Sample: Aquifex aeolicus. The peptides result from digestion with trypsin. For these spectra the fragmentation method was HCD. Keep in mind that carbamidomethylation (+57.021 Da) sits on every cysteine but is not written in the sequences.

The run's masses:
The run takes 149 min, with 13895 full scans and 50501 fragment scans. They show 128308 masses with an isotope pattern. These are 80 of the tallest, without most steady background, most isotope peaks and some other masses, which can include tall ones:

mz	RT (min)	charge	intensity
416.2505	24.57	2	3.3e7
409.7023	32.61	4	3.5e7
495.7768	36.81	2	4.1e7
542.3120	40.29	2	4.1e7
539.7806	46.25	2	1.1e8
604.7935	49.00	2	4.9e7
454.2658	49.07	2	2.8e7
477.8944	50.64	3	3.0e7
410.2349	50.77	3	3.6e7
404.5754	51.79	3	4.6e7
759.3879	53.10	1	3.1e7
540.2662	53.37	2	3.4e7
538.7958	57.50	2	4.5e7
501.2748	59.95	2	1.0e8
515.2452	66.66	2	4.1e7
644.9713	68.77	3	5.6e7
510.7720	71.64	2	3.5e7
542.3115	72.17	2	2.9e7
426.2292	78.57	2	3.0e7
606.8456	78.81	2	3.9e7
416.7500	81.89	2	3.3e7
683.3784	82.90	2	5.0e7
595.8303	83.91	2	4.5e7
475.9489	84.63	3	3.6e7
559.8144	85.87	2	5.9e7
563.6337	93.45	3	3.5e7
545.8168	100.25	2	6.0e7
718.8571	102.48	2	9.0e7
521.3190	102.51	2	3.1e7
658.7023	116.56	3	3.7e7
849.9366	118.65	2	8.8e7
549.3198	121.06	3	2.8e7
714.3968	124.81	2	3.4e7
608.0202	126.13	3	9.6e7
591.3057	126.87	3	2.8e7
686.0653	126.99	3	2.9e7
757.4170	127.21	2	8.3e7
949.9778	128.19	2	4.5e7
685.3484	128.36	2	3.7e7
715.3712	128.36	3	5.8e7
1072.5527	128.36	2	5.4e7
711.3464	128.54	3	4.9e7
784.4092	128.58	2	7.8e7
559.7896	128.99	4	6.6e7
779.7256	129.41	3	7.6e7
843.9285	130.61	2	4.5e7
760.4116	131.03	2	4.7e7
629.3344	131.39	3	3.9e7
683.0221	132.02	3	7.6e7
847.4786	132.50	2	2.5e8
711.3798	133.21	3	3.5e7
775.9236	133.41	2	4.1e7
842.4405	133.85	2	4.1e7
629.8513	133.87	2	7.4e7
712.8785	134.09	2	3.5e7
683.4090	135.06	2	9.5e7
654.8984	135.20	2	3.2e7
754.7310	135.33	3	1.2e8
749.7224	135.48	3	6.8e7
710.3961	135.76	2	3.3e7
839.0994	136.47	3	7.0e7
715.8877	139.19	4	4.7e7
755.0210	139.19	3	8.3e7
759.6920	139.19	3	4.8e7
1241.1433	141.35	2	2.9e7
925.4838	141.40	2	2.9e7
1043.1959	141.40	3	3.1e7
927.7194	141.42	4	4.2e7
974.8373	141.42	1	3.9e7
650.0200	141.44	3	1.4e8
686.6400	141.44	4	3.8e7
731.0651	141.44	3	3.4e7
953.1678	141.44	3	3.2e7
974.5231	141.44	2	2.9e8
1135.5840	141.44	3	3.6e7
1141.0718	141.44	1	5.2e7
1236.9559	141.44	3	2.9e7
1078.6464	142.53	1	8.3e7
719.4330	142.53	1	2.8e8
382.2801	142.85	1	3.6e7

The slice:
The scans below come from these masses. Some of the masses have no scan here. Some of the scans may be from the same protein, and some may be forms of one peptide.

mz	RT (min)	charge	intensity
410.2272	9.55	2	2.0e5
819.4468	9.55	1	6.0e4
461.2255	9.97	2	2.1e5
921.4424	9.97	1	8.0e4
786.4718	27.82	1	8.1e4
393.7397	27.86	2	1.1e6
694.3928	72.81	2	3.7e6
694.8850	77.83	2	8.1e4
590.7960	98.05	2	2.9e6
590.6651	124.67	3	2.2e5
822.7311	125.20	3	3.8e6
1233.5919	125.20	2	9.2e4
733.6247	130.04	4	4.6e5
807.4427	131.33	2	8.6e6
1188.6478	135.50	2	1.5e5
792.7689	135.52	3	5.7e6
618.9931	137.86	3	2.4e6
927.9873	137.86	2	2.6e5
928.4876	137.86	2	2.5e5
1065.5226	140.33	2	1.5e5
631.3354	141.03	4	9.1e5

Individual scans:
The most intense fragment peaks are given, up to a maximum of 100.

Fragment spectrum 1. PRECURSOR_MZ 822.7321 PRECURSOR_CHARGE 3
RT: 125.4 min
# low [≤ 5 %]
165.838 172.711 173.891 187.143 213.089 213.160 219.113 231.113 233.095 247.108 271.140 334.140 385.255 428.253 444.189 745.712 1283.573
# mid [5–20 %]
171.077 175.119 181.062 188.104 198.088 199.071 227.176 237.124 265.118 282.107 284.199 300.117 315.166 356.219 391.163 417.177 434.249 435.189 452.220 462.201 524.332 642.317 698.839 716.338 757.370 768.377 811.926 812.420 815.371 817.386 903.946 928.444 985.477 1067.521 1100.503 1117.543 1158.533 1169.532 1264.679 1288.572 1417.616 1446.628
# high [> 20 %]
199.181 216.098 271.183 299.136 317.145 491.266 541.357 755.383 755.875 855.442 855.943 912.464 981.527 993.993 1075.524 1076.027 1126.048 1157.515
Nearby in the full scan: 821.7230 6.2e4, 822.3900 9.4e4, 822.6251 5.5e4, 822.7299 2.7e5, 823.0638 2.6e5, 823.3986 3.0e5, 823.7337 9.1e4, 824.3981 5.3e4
Potential peptides:
  TNTYYNSLINWDNPNDPIRR - 0.99
Peaks accounted for:
993.993,y16 2+
1076.027,y17 2+ isotope
541.357,y4
912.464,y15 2+
216.098,b2
1126.048,y18 2+
1075.524,y17 2+
855.943,y14 2+ isotope
981.527,y8
491.266,y8 2+
199.181,internal-LI-CO
317.145,b3
299.136,b3-H2O
855.442,y14 2+
755.383,y12 2+
271.183,y4 2+
175.119,y1
985.477,y16-NH3 2+
237.124,internal-TY-CO
227.176,internal-LI
903.946,y15-NH3 2+
811.926,y13 2+
698.839,y11 2+
199.071,b2-NH3
1117.543,y18-NH3 2+
462.201,b4-H2O
188.104,a2
265.118,internal-TY
434.249,y7 2+
198.088,b2-H2O
300.117,b3-NH3
524.332,y4-NH3
315.166,internal-NSL
213.089,internal-DP
247.108,internal-TY-H2O
428.253,internal-NSLI

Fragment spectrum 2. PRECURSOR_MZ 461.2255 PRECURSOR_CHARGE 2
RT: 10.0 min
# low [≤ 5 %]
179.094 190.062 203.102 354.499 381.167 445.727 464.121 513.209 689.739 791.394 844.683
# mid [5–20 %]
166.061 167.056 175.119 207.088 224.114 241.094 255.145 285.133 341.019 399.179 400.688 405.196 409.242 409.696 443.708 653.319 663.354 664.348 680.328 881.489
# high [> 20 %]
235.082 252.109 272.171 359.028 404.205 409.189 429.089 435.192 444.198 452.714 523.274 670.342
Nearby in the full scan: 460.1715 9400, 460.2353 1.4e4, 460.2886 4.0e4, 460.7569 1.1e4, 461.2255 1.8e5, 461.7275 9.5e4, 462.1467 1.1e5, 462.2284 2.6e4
Potential peptides:
  NHFNHPR - 0.98
Peaks accounted for:
670.342,y5
252.109,b2
235.082,b2-NH3
404.205,y6 2+
272.171,y2
452.714,prec-NH3 2+
523.274,y4
399.179,b3
224.114,a2
653.319,y5-NH3
175.119,y1
255.145,y2-NH3
285.133,internal-HF
381.167,b3-H2O

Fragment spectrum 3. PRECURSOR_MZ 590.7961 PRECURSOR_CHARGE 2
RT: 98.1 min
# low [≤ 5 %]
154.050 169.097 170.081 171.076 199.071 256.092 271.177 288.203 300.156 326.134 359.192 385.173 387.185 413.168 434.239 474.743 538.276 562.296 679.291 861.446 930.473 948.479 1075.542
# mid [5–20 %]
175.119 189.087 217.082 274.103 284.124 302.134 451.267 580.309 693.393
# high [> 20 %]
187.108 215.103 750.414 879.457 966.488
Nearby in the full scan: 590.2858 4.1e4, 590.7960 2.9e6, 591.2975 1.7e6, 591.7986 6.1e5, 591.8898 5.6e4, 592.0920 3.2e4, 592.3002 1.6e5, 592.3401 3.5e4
Potential peptides:
  DVSEGLEYIR - 0.99
Peaks accounted for:
187.108,a2
966.488,y8
750.414,y6
215.103,b2
879.457,y7
580.309,y4
451.267,y3
217.082,internal-SE
189.087,internal-SE-CO
693.393,y5
175.119,y1
274.103,internal-SEG
284.124,b3-H2O
302.134,b3
861.446,y7-H2O
948.479,y8-H2O
288.203,y2
199.071,internal-SE-H2O
413.168,b4-H2O
562.296,y4-H2O
271.177,y2-NH3
434.239,y3-NH3
300.156,internal-EGL
474.743,y8-H2O 2+
387.185,internal-SEGL
256.092,internal-SEG-H2O

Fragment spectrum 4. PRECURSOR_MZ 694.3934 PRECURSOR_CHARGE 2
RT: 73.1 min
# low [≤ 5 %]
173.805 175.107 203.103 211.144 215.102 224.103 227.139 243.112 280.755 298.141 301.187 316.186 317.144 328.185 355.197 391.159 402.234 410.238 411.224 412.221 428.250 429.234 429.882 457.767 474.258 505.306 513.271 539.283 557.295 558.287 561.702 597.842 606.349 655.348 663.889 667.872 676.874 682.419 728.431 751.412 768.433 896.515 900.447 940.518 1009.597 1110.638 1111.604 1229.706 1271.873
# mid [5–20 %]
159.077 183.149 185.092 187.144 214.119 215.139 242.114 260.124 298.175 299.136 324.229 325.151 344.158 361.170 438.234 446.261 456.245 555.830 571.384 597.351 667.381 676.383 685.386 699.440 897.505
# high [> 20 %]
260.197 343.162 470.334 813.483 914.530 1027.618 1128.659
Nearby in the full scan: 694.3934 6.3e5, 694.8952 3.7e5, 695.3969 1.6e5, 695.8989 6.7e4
Potential peptides:
  TGTTLTNQTPILK - 0.99
Peaks accounted for:
914.530,y8
470.334,y4
813.483,y7
1027.618,y9
343.162,b4-H2O
1128.659,y10
260.197,y2
242.114,b3-H2O
159.077,b2
571.384,y5
456.245,b5-H2O
185.092,internal-TT-H2O
260.124,b3
699.440,y6
446.261,a5
897.505,y8-NH3
187.144,internal-TL-CO
555.830,y10-H2O 2+
215.139,internal-TL
685.386,prec-H2O 2+
361.170,b4
324.229,internal-PIL
183.149,internal-PI-CO
344.158,internal-TNQ
298.175,internal-TTL-H2O
211.144,internal-PI
203.103,internal-TT
900.447,b9-H2O
896.515,y8-H2O
1009.597,y9-H2O
682.419,y6-NH3
175.107,internal-TT-CO
474.258,b5
557.295,b6-H2O
1110.638,y10-H2O
1229.706,y11
505.306,y9-H2O 2+
457.767,y8 2+
316.186,internal-TTL
606.349,y11-H2O 2+

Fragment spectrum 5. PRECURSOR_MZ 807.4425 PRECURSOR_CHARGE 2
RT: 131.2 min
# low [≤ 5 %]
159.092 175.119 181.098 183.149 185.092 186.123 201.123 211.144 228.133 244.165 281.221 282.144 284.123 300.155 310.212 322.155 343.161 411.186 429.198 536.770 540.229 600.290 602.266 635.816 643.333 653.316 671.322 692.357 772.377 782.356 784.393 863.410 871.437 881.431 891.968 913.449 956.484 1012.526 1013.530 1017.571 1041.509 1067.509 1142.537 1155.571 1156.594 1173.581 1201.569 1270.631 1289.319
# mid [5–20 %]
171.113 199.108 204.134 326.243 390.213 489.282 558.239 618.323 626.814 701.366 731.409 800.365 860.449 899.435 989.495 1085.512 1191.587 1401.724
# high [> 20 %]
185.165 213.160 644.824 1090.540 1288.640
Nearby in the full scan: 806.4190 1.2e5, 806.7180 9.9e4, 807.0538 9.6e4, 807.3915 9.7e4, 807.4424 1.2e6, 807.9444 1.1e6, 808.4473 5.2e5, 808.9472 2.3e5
Potential peptides:
  IVIPTTEELEVWGK - 0.99
Peaks accounted for:
213.160,b2
1288.640,y11
644.824,y11 2+
185.165,a2
1090.540,y9
1191.587,y10
390.213,y3
701.366,y12 2+
204.134,y2
199.108,internal-PT
1401.724,y12
989.495,y8
489.282,y4
171.113,internal-PT-CO
860.449,y7
558.239,internal-PTTEE
618.323,y5
731.409,y6
326.243,b3
671.322,internal-PTTEEL
282.144,internal-PTT-H2O
429.198,internal-PTTE
635.816,y11-H2O 2+
1270.631,y11-H2O
211.144,internal-IP
181.098,internal-PT-H2O
159.092,imm. W
183.149,internal-IP-CO
300.155,internal-PTT
536.770,y9-H2O 2+
692.357,y12-H2O 2+
1173.581,y10-H2O
186.123,y2-H2O
310.212,internal-VIP

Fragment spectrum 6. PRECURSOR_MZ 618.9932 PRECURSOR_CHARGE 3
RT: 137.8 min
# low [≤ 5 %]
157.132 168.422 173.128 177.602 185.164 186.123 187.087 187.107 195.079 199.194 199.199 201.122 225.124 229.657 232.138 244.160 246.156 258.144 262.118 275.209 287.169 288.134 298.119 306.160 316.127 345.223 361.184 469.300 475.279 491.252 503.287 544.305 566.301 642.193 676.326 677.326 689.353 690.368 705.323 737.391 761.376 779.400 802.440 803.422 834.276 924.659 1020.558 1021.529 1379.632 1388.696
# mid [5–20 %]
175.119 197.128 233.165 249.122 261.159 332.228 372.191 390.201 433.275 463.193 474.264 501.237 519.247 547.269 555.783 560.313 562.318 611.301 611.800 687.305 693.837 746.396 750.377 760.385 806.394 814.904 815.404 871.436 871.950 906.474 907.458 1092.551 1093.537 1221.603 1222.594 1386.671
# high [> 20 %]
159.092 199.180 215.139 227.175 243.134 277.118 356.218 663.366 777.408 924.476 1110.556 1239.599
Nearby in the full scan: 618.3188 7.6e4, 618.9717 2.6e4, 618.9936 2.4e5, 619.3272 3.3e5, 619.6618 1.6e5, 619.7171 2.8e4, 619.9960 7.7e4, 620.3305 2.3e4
Potential peptides:
  LLELFEWFNTETGKK - 0.99
Peaks accounted for:
199.180,a2
924.476,y8
1110.556,y9
243.134,internal-LE
227.175,b2
777.408,y7
1239.599,y10
159.092,imm. W
215.139,internal-LE-CO
277.118,internal-FE
356.218,b3
663.366,y6
433.275,y4
693.837,y11 2+
390.201,internal-ELF
1386.671,y11
233.165,internal-LF-CO
555.783,y9 2+
907.458,y8-NH3
750.377,y12 2+
372.191,internal-ELF-H2O
519.247,internal-ELFE
760.385,y7-NH3
562.318,y5
261.159,internal-LF
806.394,y13-NH3 2+
1093.537,y9-NH3
249.122,internal-FE-CO
906.474,y8-H2O
871.436,y14 2+
332.228,y3
814.904,y13 2+
1092.551,y9-H2O
611.800,y10-H2O 2+ isotope
547.269,y9-NH3 2+
611.301,y10-H2O 2+
316.127,internal-EW
186.123,internal-GK
288.134,internal-EW-CO
503.287,internal-LELF
225.124,internal-LE-H2O
469.300,b4
262.118,internal-FN
544.305,y5-H2O
298.119,internal-EW-H2O
287.169,internal-TGK
275.209,y2

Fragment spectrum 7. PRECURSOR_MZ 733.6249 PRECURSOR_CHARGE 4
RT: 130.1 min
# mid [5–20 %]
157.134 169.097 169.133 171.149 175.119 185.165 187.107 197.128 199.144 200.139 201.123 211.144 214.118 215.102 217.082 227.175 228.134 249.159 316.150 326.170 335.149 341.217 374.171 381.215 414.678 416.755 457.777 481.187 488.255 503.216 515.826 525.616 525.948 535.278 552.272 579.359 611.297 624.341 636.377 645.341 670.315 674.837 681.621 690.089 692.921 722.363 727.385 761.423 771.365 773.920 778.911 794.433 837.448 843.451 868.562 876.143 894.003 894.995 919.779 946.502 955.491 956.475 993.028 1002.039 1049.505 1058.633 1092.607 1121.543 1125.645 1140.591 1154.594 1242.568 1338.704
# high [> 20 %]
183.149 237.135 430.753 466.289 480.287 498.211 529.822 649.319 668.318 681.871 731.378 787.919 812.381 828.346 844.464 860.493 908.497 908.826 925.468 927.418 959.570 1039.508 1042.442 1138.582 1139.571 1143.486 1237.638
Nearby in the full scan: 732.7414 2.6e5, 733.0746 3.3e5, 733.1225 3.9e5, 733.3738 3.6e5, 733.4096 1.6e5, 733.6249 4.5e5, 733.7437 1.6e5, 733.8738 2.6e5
Potential peptides:
  VHGLEHKYPDTALLLVTDVCGIYCR selected as M+2 - 0.99
Peaks accounted for:
828.346,y6
787.919,b14 2+
668.318,y5
731.378,b13 2+
844.464,b15 2+
498.211,y3
1143.486,y9
927.418,y7
1042.442,y8
237.135,b2
1002.039,b18 2+
894.003,b16 2+
335.149,y2
175.119,y1
674.837,b12 2+
414.678,y6 2+
525.948,b14 3+ isotope
611.297,y4
1242.568,y10
722.363,b13-H2O 2+
778.911,b14-H2O 2+
525.616,b14 3+
316.150,internal-VTD
993.028,b18-H2O 2+
946.502,b8-H2O
481.187,y3-NH3

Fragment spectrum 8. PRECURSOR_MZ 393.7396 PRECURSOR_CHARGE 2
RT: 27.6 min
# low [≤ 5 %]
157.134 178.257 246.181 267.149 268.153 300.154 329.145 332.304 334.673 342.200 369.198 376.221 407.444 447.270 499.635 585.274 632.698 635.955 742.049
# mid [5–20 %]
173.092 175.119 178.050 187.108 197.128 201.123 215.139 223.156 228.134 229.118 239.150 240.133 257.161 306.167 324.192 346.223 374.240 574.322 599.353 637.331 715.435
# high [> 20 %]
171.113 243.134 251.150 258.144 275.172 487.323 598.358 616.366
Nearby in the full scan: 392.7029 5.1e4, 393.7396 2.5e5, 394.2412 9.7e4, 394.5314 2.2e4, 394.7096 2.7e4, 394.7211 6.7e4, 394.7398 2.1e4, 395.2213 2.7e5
Potential peptides:
  AVELVQK - 0.99
Peaks accounted for:
616.366,y5
171.113,b2
275.172,y2
258.144,y2-NH3
487.323,y4
598.358,y5-H2O
243.134,internal-EL
257.161,y2-H2O
374.240,y3
228.134,internal-VQ
715.435,y6
201.123,internal-VE-CO
324.192,internal-VEL-H2O
229.118,internal-VE
215.139,internal-EL-CO
342.200,internal-VEL
300.154,b3

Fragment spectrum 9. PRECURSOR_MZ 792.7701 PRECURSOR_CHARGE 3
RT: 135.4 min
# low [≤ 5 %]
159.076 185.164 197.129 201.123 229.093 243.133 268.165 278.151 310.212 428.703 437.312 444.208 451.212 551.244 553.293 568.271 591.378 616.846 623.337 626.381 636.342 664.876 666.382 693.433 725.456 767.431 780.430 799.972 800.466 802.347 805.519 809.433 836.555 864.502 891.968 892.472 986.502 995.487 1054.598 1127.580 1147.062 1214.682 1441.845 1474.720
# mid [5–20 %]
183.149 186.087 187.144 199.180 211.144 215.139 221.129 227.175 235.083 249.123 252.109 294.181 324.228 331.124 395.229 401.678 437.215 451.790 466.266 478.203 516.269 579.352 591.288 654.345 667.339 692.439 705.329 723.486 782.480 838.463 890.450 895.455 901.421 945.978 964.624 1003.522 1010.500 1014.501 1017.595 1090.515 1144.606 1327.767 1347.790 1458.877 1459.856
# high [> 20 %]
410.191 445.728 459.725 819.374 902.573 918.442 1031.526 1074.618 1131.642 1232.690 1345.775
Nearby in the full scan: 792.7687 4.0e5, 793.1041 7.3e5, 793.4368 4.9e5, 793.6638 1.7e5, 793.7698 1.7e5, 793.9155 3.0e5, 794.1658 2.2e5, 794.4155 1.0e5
Potential peptides:
  NHPEINNVLLTGGDPLILATFK - 0.99
Peaks accounted for:
819.374,b7
918.442,b8
1031.526,b9
902.573,y8
1131.642,y11
1232.690,y12
459.725,b8 2+
410.191,b7 2+
1074.618,y10
1345.775,y13
579.352,y5
252.109,b2
705.329,b6
466.266,y4
183.149,internal-PL-CO
1144.606,b10
215.139,internal-LT
516.269,b9 2+
331.124,internal-TGGD
591.288,b5
395.229,y3
1017.595,y9
692.439,y6
890.450,a8
211.144,internal-PL
901.421,b8-NH3
401.678,b7-NH3 2+
1014.501,b9-NH3
451.790,y8 2+
235.083,b2-NH3
294.181,y2
667.339,internal-PEINNV
221.129,internal-TF-CO
324.228,internal-PLI
227.175,internal-LL
249.123,internal-TF
1327.767,y13-H2O
199.180,internal-LL-CO
187.144,internal-LT-CO
478.203,b4
802.347,b7-NH3
623.337,b11 2+
568.271,internal-PEINN
159.076,internal-TG
805.519,y7
229.093,internal-NN
1474.720,b14
197.129,internal-LT-H2O
664.876,y13-NH3 2+
451.212,b8-NH3 2+
1127.580,b10-NH3
616.846,y12 2+
437.312,internal-PLIL
243.133,internal-EI
1441.845,y14-NH3
1214.682,y12-H2O

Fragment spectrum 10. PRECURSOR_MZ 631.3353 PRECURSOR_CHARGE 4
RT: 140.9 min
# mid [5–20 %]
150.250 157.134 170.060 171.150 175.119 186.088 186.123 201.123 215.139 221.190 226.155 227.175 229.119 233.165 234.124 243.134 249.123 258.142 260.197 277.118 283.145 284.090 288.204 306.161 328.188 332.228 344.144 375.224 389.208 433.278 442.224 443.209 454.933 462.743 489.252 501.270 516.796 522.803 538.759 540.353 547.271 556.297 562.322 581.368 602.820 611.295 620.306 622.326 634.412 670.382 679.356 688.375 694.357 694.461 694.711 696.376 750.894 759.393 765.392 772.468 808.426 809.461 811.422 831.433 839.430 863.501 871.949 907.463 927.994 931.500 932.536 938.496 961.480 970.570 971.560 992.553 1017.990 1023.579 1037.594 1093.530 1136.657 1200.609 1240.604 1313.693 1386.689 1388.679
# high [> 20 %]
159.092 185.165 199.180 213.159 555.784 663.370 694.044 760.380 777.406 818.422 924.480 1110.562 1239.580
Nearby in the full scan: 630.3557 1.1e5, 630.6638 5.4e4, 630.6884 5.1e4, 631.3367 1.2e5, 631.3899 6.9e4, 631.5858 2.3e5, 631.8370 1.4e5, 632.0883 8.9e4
Relative to scan 6, the neutral mass is about 667.35 Da heavier. Recurring here: that scan's y4, y5, y6, y7, y8, y9, y9 2+ and y11. Shifted by that mass: that scan's b3 to 1023.579 (b9 here), b4 to 1136.657 (b10 here).
Potential peptides:
  VLDDPKLLELFEWFNTETGKK - 0.99
Peaks accounted for:
159.092,imm. W
185.165,a2
924.480,y8
777.406,y7
1110.562,y9
199.180,internal-LL-CO
213.159,b2
694.044,y17 3+
663.370,y6
760.380,y7-NH3
555.784,y9 2+
226.155,internal-PK
227.175,internal-LL
277.118,internal-FE
243.134,internal-LE
433.278,y4
1023.579,b9
201.123,internal-LD-CO
927.994,y15 2+
1386.689,y11
581.368,internal-PKLLE
611.295,y10-H2O 2+
907.463,y8-NH3
562.322,y5
229.119,internal-LD
344.144,internal-LDD
215.139,internal-LE-CO
1093.530,y9-NH3
332.228,y3
249.123,internal-FE-CO
462.743,y8 2+
186.123,internal-GK
1136.657,b10
620.306,y10 2+
808.426,y20 3+
547.271,y9-NH3 2+
759.393,y7-H2O
443.209,b4
389.208,y7 2+
328.188,b3

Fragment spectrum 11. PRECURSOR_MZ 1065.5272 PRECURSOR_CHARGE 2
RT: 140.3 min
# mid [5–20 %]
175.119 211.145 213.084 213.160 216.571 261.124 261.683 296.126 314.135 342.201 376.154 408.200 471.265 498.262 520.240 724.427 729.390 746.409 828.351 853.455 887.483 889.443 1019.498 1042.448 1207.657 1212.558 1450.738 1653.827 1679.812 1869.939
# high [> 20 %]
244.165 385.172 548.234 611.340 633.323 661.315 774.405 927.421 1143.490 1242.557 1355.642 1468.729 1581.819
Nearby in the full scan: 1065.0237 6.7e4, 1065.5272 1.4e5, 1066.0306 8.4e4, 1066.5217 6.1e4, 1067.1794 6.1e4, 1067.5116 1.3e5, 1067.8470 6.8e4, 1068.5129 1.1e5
Potential peptides:
  YPDTALLLVTDVCGIYCR selected as M+1 - 0.99
Peaks accounted for:
1355.642,y11
1242.557,y10
1143.490,y9
1468.729,y12
1581.819,y13
927.421,y7
633.323,a6
661.315,b6
611.340,internal-PDTALL
385.172,internal-PDTA
548.234,b5
774.405,b7
1042.448,y8
828.351,y6
175.119,y1
314.135,internal-PDT
520.240,a5
887.483,b8
296.126,internal-PDT-H2O
746.409,a7
213.160,internal-LV
1450.738,y12-H2O
376.154,b3
261.124,b2

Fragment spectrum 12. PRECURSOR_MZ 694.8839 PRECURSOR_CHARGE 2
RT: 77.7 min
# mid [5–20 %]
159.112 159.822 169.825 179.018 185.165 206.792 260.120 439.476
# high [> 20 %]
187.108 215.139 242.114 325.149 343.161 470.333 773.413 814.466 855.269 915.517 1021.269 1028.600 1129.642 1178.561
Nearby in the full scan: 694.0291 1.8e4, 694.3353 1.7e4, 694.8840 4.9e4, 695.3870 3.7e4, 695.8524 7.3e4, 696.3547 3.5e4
Relative to scan 4, this peptide measures about 0.98 Da heavier. Shared peaks include that scan's b3 and y4. Moved by the same mass: scan 4's y7 to 814.466, y8 to 915.517, y9 to 1028.600, y10 to 1129.642.
Potential peptides:
  TGTTLTN(deam)QTPILK - 0.75
  TGTTLTNQ(deam)TPILK - 0.10
Peaks accounted for under the best match:
915.517,y8
814.466,y7
470.333,y4
343.161,b4-H2O
1028.600,y9
1129.642,y10
242.114,b3-H2O
215.139,internal-TL
260.120,b3

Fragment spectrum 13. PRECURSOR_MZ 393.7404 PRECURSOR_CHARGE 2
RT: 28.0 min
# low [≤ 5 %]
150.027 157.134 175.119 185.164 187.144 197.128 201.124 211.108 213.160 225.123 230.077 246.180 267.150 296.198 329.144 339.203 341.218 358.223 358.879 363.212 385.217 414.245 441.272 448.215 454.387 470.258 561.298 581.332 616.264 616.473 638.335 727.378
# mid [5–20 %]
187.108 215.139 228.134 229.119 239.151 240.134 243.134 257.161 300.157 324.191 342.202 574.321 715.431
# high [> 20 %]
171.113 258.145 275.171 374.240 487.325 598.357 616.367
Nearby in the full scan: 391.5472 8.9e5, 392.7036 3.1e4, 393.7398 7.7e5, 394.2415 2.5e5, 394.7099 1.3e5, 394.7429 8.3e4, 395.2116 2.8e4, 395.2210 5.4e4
The same precursor as scan 8 and at about the same time. Shared peaks include scan 8's b2, b3, y2, y3, y4, y5 and y6.
Potential peptides:
  AVELVQK - 0.99
Peaks accounted for:
616.367,y5
171.113,b2
258.145,y2-NH3
275.171,y2
374.240,y3
487.325,y4
598.357,y5-H2O
243.134,internal-EL
257.161,y2-H2O
342.202,internal-VEL
228.134,internal-VQ
215.139,internal-EL-CO
715.431,y6
324.191,internal-VEL-H2O
229.119,internal-VE
300.157,b3
341.218,internal-LVQ
201.124,internal-VE-CO
225.123,internal-EL-H2O
185.164,internal-LV-CO
213.160,internal-LV
470.258,internal-ELVQ
358.223,y6 2+
211.108,internal-VE-H2O
441.272,internal-VELV

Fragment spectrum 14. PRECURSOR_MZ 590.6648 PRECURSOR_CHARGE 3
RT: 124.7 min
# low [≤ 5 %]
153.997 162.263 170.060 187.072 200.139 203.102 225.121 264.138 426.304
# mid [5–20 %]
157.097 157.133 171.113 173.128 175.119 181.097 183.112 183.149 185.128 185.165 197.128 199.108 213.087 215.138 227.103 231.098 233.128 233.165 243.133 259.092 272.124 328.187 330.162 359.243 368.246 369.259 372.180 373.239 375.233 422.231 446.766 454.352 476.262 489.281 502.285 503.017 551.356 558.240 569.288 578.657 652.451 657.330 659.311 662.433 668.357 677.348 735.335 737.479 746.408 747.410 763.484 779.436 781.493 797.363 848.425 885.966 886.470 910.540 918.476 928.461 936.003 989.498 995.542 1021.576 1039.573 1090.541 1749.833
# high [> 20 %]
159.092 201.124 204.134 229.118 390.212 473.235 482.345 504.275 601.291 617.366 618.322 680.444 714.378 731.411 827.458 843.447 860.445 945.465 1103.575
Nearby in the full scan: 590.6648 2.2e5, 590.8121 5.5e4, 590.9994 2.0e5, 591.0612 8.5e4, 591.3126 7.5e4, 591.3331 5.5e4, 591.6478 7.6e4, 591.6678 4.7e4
Compared with scan 5, this peptide measures about 156.10 Da heavier. The peaks in common include that scan's y2, y3, y4, y5, y6, y7, y8 and y9. Moved by the same mass: that scan's b2 to 369.259 (b3 here), b3 to 482.345 (b4 here).
Potential peptides:
  RIVIPTTEELEVWGK - 0.99
Peaks accounted for:
482.345,b4
714.378,y6-NH3
390.212,y3
601.291,y5-NH3
618.322,y5
204.134,y2
731.411,y6
860.445,y7
159.092,imm. W
680.444,b6
662.433,b6-H2O
489.281,y4
1039.573,b9
781.493,b7
369.259,b3
989.498,y8
454.352,a4
763.484,b7-H2O
910.540,b8
1090.541,y9
233.165,b4-NH3 2+
1021.576,b9-H2O
558.240,internal-PTTEE
446.766,b8-H2O 2+
652.451,a6

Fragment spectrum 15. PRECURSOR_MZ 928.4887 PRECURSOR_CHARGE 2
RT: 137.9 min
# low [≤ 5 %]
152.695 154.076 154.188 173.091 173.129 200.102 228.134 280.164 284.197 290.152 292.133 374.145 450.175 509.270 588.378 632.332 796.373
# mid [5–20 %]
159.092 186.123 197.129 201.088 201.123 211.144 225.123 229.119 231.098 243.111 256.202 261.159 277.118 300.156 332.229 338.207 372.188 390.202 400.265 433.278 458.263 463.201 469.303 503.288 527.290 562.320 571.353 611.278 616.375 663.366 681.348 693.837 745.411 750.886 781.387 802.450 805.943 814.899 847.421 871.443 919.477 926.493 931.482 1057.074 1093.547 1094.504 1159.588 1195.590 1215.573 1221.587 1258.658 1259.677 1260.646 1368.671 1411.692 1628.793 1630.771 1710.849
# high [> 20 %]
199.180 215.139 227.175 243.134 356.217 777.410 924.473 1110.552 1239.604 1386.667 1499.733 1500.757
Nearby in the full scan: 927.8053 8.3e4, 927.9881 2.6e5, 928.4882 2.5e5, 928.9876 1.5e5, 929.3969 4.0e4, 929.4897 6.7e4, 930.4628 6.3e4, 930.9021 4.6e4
Potential peptides:
  LLELFEWFNTETGKK selected as M+1 - 0.99
Peaks accounted for:
356.217,b3
227.175,b2
1386.667,y11
199.180,a2
1110.552,y9
1239.604,y10
924.473,y8
243.134,internal-LE
777.410,y7
215.139,internal-LE-CO
433.278,y4
469.303,b4
1628.793,y13
1221.587,y10-H2O
503.288,internal-LELF
390.202,internal-ELF
931.482,b7
663.366,y6
277.118,internal-FE
261.159,internal-LF
814.899,y13 2+
332.229,y3
562.320,y5
871.443,y14 2+
159.092,imm. W
693.837,y11 2+
919.477,prec-NH3 2+
186.123,internal-GK
745.411,b6
616.375,b5
231.098,internal-TE
338.207,b3-H2O
225.123,internal-LE-H2O
588.378,a5

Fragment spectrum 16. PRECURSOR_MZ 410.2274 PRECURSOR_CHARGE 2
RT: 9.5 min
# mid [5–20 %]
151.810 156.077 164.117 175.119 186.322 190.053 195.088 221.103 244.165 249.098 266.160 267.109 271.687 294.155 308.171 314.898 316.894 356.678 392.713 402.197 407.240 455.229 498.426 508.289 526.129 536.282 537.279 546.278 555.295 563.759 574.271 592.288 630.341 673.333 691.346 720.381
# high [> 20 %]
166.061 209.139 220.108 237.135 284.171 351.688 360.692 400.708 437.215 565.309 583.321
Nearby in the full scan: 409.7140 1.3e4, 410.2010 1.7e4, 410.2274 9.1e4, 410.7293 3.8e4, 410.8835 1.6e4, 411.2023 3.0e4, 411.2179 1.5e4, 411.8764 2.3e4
Potential peptides:
  VHGLEHK - 0.99
Peaks accounted for:
360.692,y6 2+
583.321,y5
237.135,b2
351.688,y6-H2O 2+
437.215,internal-HGLE
284.171,y2
565.309,y5-H2O
209.139,a2
720.381,y6
536.282,b5
267.109,internal-EH
266.160,a3
407.240,b4
294.155,b3
249.098,internal-EH-H2O
673.333,b6
508.289,y4-H2O
195.088,internal-HG
308.171,internal-HGL

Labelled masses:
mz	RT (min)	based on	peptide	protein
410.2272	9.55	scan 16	VHGLEHK	aq_1632
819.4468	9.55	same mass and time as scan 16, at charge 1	VHGLEHK	aq_1632
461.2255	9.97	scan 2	NHFNHPR	aq_1632
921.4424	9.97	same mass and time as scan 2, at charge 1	NHFNHPR	aq_1632
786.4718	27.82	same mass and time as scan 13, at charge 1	AVELVQK	aq_1632
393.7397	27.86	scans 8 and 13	AVELVQK	aq_1632
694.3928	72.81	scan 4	TGTTLTNQTPILK	aq_1632
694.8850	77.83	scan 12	TGTTLTN(deam)QTPILK (site uncertain)	aq_1632
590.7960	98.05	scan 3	DVSEGLEYIR	aq_1632
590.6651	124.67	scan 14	RIVIPTTEELEVWGK	aq_1632
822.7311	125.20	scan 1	TNTYYNSLINWDNPNDPIRR	aq_1632
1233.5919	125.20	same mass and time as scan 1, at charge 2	TNTYYNSLINWDNPNDPIRR	aq_1632
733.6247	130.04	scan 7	VHGLEHKYPDTALLLVTDVCGIYCR selected as M+2	aq_1632
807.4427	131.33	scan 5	IVIPTTEELEVWGK	aq_1632
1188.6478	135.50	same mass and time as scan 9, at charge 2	NHPEINNVLLTGGDPLILATFK	aq_1632
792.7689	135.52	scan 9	NHPEINNVLLTGGDPLILATFK	aq_1632
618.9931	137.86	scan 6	LLELFEWFNTETGKK	aq_1632
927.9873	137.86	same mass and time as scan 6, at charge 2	LLELFEWFNTETGKK	aq_1632
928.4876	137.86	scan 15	LLELFEWFNTETGKK selected as M+1	aq_1632
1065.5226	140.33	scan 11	YPDTALLLVTDVCGIYCR selected as M+1	aq_1632
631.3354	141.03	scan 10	VLDDPKLLELFEWFNTETGKK	aq_1632

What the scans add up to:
- Scans 1, 2, 3, 4, 5, 6, 7, 8, 9, 10, 11, 12, 13, 14, 15 and 16: 13 peptides of Putative L-lysine 2,3-aminomutase aq_1632 (aq_1632, O67554). These scans cover residues 36-69, 81-105, 123-154, 185-205, 210-216 and 225-244 of its 374 residues.